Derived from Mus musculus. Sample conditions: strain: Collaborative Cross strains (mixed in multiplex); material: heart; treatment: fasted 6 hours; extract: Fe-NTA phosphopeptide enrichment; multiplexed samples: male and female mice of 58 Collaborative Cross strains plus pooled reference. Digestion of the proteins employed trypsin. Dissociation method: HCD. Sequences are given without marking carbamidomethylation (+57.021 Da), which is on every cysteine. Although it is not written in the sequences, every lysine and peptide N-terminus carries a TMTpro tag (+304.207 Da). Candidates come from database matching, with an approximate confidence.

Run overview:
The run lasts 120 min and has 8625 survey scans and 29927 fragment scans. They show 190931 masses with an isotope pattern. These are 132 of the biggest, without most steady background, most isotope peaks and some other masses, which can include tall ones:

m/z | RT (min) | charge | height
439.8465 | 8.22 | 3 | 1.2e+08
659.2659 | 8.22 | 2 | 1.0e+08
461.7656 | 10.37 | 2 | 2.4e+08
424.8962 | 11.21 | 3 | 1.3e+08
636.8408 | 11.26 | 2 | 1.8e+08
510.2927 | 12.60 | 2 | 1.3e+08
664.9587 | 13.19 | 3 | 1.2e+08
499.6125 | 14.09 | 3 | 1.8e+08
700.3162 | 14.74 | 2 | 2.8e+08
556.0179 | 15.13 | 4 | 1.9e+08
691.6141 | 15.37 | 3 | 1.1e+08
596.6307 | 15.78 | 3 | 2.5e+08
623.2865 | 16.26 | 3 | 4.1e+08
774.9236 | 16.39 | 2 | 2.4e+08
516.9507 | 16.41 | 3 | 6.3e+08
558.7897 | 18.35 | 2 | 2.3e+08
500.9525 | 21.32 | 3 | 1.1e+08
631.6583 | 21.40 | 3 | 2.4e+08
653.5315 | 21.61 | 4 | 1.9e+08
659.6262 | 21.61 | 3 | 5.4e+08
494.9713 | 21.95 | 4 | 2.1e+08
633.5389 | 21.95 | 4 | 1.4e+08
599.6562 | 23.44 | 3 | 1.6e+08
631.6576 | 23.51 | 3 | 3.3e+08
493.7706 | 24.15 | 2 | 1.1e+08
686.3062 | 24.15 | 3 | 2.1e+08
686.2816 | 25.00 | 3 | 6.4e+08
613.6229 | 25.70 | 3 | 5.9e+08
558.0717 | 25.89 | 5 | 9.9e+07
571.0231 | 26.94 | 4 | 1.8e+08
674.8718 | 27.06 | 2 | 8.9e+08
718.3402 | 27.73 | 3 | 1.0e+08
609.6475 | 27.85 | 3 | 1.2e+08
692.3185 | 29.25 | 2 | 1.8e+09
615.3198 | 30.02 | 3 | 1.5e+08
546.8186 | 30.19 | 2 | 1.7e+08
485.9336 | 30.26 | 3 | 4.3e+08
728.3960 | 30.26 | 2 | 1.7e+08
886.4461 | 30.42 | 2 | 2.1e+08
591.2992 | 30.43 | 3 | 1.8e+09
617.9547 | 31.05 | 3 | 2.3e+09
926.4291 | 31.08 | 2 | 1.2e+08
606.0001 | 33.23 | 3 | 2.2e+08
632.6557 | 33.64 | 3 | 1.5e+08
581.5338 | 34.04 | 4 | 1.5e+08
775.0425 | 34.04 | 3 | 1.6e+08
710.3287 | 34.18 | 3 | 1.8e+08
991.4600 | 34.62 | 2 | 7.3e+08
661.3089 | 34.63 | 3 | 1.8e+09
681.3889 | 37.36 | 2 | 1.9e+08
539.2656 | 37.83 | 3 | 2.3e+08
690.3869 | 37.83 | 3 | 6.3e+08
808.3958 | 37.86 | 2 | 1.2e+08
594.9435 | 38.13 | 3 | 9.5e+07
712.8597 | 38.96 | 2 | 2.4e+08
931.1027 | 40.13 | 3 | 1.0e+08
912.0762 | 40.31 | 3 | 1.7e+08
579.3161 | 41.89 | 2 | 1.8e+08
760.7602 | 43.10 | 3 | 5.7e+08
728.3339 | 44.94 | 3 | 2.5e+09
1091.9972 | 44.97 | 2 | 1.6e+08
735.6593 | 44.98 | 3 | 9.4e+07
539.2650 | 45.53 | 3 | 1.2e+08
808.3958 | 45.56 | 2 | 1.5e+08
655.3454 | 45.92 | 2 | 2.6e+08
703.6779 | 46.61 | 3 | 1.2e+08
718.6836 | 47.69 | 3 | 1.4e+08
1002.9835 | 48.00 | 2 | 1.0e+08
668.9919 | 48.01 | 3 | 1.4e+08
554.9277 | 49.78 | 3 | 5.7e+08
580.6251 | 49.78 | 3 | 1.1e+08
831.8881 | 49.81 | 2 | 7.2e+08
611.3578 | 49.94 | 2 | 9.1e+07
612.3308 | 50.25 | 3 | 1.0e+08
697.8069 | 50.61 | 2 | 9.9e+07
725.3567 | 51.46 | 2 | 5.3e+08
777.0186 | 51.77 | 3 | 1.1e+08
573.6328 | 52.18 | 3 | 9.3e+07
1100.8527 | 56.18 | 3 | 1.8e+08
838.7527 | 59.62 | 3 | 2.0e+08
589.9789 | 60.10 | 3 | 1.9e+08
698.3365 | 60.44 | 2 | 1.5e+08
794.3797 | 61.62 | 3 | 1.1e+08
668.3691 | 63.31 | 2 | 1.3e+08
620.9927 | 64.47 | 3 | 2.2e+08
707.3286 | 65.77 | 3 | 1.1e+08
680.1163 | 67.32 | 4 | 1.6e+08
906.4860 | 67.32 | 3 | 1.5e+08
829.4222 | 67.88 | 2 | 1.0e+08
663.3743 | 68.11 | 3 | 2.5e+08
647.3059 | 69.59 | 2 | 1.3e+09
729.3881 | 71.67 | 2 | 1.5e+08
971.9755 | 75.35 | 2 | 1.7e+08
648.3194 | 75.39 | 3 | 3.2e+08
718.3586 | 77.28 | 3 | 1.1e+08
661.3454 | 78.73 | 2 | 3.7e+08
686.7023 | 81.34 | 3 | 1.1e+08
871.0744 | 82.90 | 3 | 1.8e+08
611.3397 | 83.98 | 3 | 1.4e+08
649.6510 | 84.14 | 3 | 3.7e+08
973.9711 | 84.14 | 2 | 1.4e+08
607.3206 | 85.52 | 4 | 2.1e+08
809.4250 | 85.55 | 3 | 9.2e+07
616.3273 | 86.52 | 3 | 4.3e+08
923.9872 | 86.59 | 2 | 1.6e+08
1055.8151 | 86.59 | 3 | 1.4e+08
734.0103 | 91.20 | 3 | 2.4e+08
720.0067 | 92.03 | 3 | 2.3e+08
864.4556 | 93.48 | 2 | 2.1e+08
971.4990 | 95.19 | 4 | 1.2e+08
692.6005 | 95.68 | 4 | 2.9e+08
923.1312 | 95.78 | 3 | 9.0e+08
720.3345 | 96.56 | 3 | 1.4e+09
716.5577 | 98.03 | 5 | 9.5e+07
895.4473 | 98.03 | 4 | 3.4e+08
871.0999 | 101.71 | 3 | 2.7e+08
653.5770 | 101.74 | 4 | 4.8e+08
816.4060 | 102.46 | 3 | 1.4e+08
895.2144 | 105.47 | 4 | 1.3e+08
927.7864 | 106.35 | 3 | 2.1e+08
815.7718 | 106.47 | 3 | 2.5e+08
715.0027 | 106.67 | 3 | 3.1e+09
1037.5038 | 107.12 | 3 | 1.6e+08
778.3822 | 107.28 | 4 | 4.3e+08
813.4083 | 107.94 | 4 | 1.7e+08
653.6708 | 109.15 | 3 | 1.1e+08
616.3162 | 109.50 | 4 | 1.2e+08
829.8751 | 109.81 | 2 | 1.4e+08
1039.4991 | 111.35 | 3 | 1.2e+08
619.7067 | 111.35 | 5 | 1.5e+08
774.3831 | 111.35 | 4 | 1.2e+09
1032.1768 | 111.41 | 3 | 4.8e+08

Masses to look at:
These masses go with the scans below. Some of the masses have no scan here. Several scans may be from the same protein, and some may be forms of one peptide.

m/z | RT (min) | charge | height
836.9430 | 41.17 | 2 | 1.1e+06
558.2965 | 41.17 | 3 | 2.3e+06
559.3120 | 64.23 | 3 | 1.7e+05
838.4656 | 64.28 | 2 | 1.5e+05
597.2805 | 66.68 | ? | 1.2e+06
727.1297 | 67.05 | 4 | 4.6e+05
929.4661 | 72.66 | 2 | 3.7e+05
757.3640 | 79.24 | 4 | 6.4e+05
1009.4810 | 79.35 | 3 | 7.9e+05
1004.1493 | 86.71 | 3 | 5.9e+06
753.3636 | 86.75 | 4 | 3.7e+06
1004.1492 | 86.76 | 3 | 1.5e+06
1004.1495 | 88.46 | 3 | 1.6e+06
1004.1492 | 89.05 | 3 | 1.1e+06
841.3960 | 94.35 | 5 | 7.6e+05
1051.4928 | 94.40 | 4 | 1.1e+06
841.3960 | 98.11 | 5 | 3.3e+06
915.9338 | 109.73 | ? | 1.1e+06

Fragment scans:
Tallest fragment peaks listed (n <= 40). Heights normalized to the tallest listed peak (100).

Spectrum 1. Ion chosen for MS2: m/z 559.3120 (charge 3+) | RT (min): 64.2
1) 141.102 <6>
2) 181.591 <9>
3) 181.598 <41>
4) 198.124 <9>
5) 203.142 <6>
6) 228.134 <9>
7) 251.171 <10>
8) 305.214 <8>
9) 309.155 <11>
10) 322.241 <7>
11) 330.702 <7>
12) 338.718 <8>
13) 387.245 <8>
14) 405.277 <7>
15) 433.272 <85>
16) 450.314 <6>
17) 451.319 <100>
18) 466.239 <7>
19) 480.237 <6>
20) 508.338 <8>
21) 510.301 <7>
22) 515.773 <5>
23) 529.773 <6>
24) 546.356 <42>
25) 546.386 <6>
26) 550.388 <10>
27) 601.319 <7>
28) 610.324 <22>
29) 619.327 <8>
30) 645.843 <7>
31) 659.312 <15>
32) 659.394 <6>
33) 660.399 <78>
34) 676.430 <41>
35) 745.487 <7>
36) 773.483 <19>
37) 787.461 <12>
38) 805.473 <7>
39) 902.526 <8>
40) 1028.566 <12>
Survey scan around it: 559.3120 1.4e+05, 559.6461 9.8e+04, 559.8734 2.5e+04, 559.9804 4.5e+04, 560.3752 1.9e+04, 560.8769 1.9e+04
Peptide call: QINLEGS[Phospho]VK
ID confidence: confident
Other contenders: none close
Source protein: Caveolae-associated protein 2 (Cavin2, Q63918)
Peak identities:
451.319,y1
550.388,y2
433.272,b1
546.356,b2
660.399,b3
773.483,b4
902.526,b5
676.430,y4-98
338.718,y4-98^2+
805.473,y5-98
1028.566,b7-98
405.277,a1
745.487,a4
228.134,internal-IN
305.214,intact tag

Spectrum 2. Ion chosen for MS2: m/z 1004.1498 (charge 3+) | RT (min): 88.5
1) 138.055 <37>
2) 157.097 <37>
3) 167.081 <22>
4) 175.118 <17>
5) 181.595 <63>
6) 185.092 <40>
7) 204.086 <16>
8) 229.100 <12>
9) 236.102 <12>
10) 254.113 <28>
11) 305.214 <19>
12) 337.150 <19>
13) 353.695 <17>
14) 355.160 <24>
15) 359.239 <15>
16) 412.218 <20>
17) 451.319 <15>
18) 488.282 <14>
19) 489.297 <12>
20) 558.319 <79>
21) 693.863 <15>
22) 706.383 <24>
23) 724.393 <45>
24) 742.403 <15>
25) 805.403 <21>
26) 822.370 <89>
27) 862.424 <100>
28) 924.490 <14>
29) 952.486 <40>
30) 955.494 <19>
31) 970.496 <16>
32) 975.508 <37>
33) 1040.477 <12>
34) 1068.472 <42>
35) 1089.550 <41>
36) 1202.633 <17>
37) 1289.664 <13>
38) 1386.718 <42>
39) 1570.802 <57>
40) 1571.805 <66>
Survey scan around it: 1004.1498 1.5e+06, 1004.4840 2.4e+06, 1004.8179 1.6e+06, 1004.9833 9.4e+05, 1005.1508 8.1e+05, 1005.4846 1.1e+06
Peptide call: PSS[Phospho]PSPMPSSTPSPSLNLGSTEEAIR
ID confidence: probable
Other contenders: none close
Source protein: Caveolae-associated protein 2 (Cavin2, Q63918)
Peak identities:
175.118,y1
359.239,y3
488.282,y4
805.403,y7
862.424,y8
975.508,y9
1089.550,y10
1202.633,y11
1289.664,y12
1386.718,y13
693.863,y13^2+
1570.802,y15
489.297,b2
1068.472,b7
558.319,b3-98
742.403,b5-98
822.370,b5-18
970.496,b7-98
1040.477,a7
157.097,internal-PS-28
167.081,internal-PS-18
185.092,internal-PS
229.100,internal-PM
412.218,internal-PSLN
305.214,intact tag
1571.805,y15 isotope

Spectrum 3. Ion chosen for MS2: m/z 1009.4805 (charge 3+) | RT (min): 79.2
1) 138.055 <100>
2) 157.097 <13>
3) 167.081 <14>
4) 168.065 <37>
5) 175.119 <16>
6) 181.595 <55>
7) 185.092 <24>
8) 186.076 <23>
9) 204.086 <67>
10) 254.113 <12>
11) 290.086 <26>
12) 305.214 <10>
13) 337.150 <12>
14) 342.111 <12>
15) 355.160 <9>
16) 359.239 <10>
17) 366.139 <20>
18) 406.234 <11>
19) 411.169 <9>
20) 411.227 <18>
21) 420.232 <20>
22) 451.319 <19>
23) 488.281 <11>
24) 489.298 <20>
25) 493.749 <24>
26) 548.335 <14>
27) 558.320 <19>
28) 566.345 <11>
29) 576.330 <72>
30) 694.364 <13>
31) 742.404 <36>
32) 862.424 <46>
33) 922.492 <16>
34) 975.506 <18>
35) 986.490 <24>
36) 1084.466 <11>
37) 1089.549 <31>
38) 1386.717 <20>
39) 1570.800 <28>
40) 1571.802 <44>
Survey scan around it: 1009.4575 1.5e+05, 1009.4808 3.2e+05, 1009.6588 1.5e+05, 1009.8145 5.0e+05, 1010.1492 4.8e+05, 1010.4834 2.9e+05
Against scan 2, this peptide measures about 15.99 Da heavier. The peaks in common include scan 2's y1, y3, y4, y8, y9, y10, y13 and y15. Shifted by that mass: scan 2's b7 to 1084.466.
Peptide call: PSSPS[Phospho]PM[Oxidation]PSSTPSPSLNLGSTEEAIR
ID confidence: probable
Other contenders: none close
Source protein: Caveolae-associated protein 2 (Cavin2, Q63918)
Peak identities:
175.119,y1
359.239,y3
488.281,y4
862.424,y8
975.506,y9
1089.549,y10
1386.717,y13
1570.800,y15
489.298,b2
576.330,b3
1084.466,b7
558.320,b3-18
742.404,b5-98
986.490,b7-98
548.335,a3
305.214,intact tag
1571.802,y15 isotope

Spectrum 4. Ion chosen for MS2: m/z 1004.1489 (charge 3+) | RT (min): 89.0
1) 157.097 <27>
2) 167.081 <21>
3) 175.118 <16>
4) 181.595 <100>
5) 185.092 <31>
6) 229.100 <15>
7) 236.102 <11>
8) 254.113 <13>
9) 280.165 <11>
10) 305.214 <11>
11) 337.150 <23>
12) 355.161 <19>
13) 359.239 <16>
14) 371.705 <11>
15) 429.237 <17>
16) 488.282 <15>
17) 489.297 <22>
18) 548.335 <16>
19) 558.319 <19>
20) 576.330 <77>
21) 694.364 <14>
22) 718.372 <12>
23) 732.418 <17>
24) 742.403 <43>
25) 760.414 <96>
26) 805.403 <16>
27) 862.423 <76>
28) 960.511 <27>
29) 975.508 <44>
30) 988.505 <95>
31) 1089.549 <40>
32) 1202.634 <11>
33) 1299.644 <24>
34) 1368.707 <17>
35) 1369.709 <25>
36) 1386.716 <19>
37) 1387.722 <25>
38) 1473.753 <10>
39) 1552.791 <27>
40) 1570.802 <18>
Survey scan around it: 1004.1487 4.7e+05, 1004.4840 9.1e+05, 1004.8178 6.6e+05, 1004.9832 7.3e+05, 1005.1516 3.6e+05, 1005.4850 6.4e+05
The same precursor as scan 2 and at about the same time. A modification may sit on another residue here, which would move the fragments between the two sites. Shared peaks include scan 2's y4, y7, y8, y9, y10, y11, y13 and y15.
Peptide call: PSSPSPMPSST[Phospho]PSPSLNLGSTEEAIR
ID confidence: possible
Other contenders: PSSPSPMPSS[Phospho]TPSPSLNLGSTEEAIR (unlikely); PSSPSPMPS[Phospho]STPSPSLNLGSTEEAIR (unlikely)
Source protein: Caveolae-associated protein 2 (Cavin2, Q63918)
Peak identities, taking the likeliest candidate:
175.118,y1
359.239,y3
488.282,y4
718.372,y6
805.403,y7
862.423,y8
975.508,y9
1089.549,y10
1202.634,y11
1386.716,y13
1473.753,y14
1570.802,y15
489.297,b2
576.330,b3
760.414,b5
988.505,b7
1368.707,y13-18
1552.791,y15-18
558.319,b3-18
742.403,b5-18
548.335,a3
732.418,a5
960.511,a7
157.097,internal-SP-28
167.081,internal-SP-18
185.092,internal-SP
229.100,internal-PM
305.214,intact tag
1369.709,y13-18 isotope
1387.722,y13 isotope

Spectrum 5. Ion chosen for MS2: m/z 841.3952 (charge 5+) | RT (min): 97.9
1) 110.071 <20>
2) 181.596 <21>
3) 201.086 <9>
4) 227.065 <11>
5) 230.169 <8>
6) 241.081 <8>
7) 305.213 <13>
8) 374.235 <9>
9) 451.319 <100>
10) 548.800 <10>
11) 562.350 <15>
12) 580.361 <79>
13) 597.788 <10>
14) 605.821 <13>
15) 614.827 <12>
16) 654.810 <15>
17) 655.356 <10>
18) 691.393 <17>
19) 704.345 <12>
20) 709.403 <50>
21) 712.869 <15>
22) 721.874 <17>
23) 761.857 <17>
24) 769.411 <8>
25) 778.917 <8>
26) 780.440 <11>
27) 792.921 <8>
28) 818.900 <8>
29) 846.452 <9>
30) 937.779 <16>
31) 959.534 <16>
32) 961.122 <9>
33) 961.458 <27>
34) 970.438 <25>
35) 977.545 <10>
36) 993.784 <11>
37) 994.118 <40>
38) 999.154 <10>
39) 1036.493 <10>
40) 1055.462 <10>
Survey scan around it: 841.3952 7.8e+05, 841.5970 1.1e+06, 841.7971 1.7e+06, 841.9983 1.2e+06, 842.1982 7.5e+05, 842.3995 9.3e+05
Peptide call: S[Phospho]LEETLHNVDLSSDDELPRDEEALEDSAEEK
ID confidence: likely
Other contenders: SLEET[Phospho]LHNVDLSSDDELPRDEEALEDSAEEK (unlikely)
Source protein: Caveolae-associated protein 2 (Cavin2, Q63918)
Peak identities, taking the likeliest candidate:
451.319,y1
580.361,y2
709.403,y3
780.440,y4
961.458,y14^2+
597.788,b7^2+
654.810,b8^2+
704.345,b9^2+
761.857,b10^2+
993.784,b23^3+
562.350,y2-18
691.393,y3-18
846.452,b5-98
959.534,b6-98
548.800,b7-98^2+
605.821,b8-98^2+
655.356,b9-98^2+
769.411,b11-98^2+
201.086,internal-EA
110.071,imm(H)
305.213,intact tag

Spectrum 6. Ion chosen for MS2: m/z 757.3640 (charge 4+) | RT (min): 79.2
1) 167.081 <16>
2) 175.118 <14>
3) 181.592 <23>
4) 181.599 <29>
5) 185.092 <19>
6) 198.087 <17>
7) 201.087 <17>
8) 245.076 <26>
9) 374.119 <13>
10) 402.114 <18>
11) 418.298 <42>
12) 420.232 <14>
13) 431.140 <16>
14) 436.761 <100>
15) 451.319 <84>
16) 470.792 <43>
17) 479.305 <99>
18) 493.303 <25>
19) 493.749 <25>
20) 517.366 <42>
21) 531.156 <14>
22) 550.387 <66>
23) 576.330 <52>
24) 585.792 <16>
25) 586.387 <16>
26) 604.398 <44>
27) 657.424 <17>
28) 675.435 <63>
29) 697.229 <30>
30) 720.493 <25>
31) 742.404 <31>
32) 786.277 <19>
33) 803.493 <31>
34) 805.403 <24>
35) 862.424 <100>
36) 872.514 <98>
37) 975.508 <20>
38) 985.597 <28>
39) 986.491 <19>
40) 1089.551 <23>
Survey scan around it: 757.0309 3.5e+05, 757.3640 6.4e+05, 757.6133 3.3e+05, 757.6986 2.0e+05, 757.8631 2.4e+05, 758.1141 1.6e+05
The same neutral mass as scan 3, at another charge and at about the same time. The peaks in common include that scan's b3, y1, y8, y9 and y10.
Peptide call: PSSPS[Phospho]PM[Oxidation]PSSTPSPSLNLGSTEEAIR
ID confidence: probable
Other contenders: none close
Source protein: Caveolae-associated protein 2 (Cavin2, Q63918)
Peak identities:
175.118,y1
805.403,y7
862.424,y8
975.508,y9
1089.551,y10
576.330,b3
742.404,b5-98
986.491,b7-98

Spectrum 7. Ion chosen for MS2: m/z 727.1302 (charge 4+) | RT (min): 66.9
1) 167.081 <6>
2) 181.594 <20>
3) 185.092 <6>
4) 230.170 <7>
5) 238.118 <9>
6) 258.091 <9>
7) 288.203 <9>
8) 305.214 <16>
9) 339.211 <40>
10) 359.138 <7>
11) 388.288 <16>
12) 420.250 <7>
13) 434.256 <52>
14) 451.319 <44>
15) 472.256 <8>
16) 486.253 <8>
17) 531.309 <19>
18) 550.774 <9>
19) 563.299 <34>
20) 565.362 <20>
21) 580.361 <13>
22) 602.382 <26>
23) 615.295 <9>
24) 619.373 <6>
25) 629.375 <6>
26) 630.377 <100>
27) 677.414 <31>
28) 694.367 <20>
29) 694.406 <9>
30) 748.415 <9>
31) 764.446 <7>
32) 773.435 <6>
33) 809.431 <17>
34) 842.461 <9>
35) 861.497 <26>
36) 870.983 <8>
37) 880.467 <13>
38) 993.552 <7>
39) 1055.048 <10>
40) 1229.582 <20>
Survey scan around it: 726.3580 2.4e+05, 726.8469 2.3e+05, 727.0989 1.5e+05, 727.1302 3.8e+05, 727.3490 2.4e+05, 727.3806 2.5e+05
Peptide call: EPVPS[Phospho]AAEGKEELADENK
ID confidence: confident
Other contenders: none close
Source protein: Caveolae-associated protein 2 (Cavin2, Q63918)
Peak identities:
451.319,y1
565.362,y2
694.406,y3
809.431,y4
880.467,y5
993.552,y6
870.983,y10^2+
434.256,b1
531.309,b2
630.377,b3
602.382,a3
619.373,internal-EGK
748.415,internal-EGKE
305.214,intact tag

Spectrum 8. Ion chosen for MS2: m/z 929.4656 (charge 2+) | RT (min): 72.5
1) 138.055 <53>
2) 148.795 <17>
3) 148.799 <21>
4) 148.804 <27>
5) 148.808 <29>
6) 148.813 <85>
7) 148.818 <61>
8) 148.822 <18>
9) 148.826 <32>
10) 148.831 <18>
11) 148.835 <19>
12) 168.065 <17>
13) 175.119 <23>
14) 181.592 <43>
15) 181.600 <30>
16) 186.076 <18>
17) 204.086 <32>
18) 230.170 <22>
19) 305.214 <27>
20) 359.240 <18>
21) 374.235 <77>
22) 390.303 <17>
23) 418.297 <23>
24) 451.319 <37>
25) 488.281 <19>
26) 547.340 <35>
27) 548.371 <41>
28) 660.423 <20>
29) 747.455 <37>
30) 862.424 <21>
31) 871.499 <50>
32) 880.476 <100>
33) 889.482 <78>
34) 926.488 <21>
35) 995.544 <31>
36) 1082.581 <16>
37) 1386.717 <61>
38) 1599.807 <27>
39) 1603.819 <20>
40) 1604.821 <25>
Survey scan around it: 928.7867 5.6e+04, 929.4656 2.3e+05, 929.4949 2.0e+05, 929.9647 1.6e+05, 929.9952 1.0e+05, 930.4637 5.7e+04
Relative to scan 2, this peptide measures about 1152.51 Da lighter. The peaks in common include that scan's y1, y3, y4, y8 and y13.
Peptide call: S[Phospho]PSLNLGSTEEAIR
ID confidence: probable
Other contenders: none close
Source protein: Caveolae-associated protein 2 (Cavin2, Q63918)
Peak identities:
175.119,y1
359.240,y3
488.281,y4
862.424,y8
1386.717,y13
880.476,precursor-98^2+
305.214,intact tag

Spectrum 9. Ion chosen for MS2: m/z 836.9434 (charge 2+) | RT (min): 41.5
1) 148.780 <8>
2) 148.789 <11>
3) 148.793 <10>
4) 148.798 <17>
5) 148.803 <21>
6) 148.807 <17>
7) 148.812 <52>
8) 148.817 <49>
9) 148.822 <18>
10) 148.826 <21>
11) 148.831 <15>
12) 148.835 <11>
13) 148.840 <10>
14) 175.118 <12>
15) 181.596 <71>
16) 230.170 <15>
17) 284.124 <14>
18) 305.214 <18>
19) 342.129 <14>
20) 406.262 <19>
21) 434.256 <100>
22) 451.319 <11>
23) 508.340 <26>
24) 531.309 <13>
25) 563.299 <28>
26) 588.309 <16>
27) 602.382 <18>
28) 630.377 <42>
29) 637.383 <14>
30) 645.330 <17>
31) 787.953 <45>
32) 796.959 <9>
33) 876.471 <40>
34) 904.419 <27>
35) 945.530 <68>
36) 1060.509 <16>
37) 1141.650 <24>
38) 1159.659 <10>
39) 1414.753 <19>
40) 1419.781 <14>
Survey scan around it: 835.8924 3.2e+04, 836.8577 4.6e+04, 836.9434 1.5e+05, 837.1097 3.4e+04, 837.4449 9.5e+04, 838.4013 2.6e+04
Against scan 7, this peptide measures about 1232.62 Da lighter. Recurring here: scan 7's b1, b2, b3 and y1.
Peptide call: EPVPS[Phospho]AAEGK
ID confidence: confident
Other contenders: none close
Source protein: Caveolae-associated protein 2 (Cavin2, Q63918)
Peak identities:
451.319,y1
508.340,y2
637.383,y3
434.256,b1
531.309,b2
630.377,b3
945.530,y7-98
1141.650,y9-98
406.262,a1
602.382,a3
787.953,precursor-98^2+
305.214,intact tag

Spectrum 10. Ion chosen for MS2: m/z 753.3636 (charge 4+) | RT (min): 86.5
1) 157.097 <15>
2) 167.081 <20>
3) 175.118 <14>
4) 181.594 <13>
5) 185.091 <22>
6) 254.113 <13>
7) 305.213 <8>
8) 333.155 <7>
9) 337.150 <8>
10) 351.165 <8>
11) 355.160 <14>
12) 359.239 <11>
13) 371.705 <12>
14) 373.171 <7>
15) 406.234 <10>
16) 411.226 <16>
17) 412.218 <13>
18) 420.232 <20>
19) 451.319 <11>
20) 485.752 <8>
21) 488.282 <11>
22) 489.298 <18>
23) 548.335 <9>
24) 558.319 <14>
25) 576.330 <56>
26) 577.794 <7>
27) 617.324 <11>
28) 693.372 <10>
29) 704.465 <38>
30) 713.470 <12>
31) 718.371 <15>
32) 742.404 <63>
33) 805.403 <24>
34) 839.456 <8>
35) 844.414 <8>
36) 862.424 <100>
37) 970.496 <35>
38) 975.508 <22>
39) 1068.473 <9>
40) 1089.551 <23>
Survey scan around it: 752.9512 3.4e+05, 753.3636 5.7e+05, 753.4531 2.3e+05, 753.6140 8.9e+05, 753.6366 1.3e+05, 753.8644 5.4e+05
The same neutral mass as scan 2, at another charge, but 2 min earlier. A modification may sit on another residue here, which would move the fragments between the two sites. Shared peaks include scan 2's b7, y1, y3, y4, y7, y8, y9 and y10.
Peptide call: PSSPS[Phospho]PMPSSTPSPSLNLGSTEEAIR
ID confidence: probable
Other contenders: none close
Source protein: Caveolae-associated protein 2 (Cavin2, Q63918)
Peak identities:
175.118,y1
359.239,y3
488.282,y4
617.324,y5
718.371,y6
805.403,y7
862.424,y8
975.508,y9
1089.551,y10
489.298,b2
576.330,b3
1068.473,b7
844.414,y8-18
558.319,b3-18
742.404,b5-98
839.456,b6-98
970.496,b7-98
548.335,a3
157.097,internal-SP-28
167.081,internal-SP-18
185.091,internal-SP
373.171,internal-PSST
412.218,internal-PSLN
305.213,intact tag

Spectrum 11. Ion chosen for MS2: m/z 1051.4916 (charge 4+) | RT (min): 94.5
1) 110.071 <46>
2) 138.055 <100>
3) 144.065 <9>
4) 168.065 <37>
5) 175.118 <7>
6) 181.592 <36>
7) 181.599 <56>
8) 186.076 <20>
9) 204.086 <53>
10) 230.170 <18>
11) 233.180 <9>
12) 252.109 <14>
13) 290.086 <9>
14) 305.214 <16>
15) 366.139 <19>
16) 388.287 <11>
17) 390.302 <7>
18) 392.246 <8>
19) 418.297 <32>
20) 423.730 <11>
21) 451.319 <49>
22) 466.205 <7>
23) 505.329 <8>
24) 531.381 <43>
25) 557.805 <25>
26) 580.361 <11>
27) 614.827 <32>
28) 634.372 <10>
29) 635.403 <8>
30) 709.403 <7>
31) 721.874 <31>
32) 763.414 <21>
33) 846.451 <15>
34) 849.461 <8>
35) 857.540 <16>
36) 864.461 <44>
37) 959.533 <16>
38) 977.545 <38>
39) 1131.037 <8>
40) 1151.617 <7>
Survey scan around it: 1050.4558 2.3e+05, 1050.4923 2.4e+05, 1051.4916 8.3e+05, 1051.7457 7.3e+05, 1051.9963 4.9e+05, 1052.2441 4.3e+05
Peptide call: SLEETLHNVDLSSDDELPRDEEALEDS[Phospho]AEEK
ID confidence: probable
Other contenders: none close
Source protein: Caveolae-associated protein 2 (Cavin2, Q63918)
Peak identities:
451.319,y1
580.361,y2
709.403,y3
392.246,b1
505.329,b2
634.372,b3
763.414,b4
864.461,b5
977.545,b6
557.805,b7^2+
614.827,b8^2+
721.874,b10^2+
849.461,y5-98
1131.037,y17-98^2+
846.451,b5-18
959.533,b6-18
252.109,internal-HN
466.205,internal-HNVD
110.071,imm(H)
305.214,intact tag

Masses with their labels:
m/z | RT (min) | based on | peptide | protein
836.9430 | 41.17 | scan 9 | EPVPS[Phospho]AAEGK | Cavin2
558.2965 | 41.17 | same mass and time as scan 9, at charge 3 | EPVPS[Phospho]AAEGK | Cavin2
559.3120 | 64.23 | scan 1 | QINLEGS[Phospho]VK | Cavin2
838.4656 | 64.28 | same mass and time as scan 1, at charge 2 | QINLEGS[Phospho]VK | Cavin2
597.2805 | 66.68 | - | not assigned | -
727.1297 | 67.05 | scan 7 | EPVPS[Phospho]AAEGKEELADENK | Cavin2
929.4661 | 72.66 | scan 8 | S[Phospho]PSLNLGSTEEAIR | Cavin2
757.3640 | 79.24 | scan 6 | PSSPS[Phospho]PM[Oxidation]PSSTPSPSLNLGSTEEAIR | Cavin2
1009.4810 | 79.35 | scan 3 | PSSPS[Phospho]PM[Oxidation]PSSTPSPSLNLGSTEEAIR | Cavin2
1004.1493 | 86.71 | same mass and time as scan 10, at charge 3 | PSSPS[Phospho]PMPSSTPSPSLNLGSTEEAIR | Cavin2
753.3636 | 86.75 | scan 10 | PSSPS[Phospho]PMPSSTPSPSLNLGSTEEAIR | Cavin2
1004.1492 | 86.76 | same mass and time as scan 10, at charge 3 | PSSPS[Phospho]PMPSSTPSPSLNLGSTEEAIR | Cavin2
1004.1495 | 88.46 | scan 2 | PSS[Phospho]PSPMPSSTPSPSLNLGSTEEAIR | Cavin2
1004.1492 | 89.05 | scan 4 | PSSPSPMPSST[Phospho]PSPSLNLGSTEEAIR (site uncertain) | Cavin2
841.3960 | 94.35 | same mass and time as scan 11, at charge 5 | SLEETLHNVDLSSDDELPRDEEALEDS[Phospho]AEEK | Cavin2
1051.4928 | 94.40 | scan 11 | SLEETLHNVDLSSDDELPRDEEALEDS[Phospho]AEEK | Cavin2
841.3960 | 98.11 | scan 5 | S[Phospho]LEETLHNVDLSSDDELPRDEEALEDSAEEK (site uncertain) | Cavin2
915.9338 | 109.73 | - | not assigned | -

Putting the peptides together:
- Scans 1, 2, 3, 4, 5, 6, 7, 8, 9, 10 and 11: 6 peptides of Caveolae-associated protein 2 (Cavin2, Q63918). These scans cover residues 23-48, 83-91 and 174-222 of its 418 residues.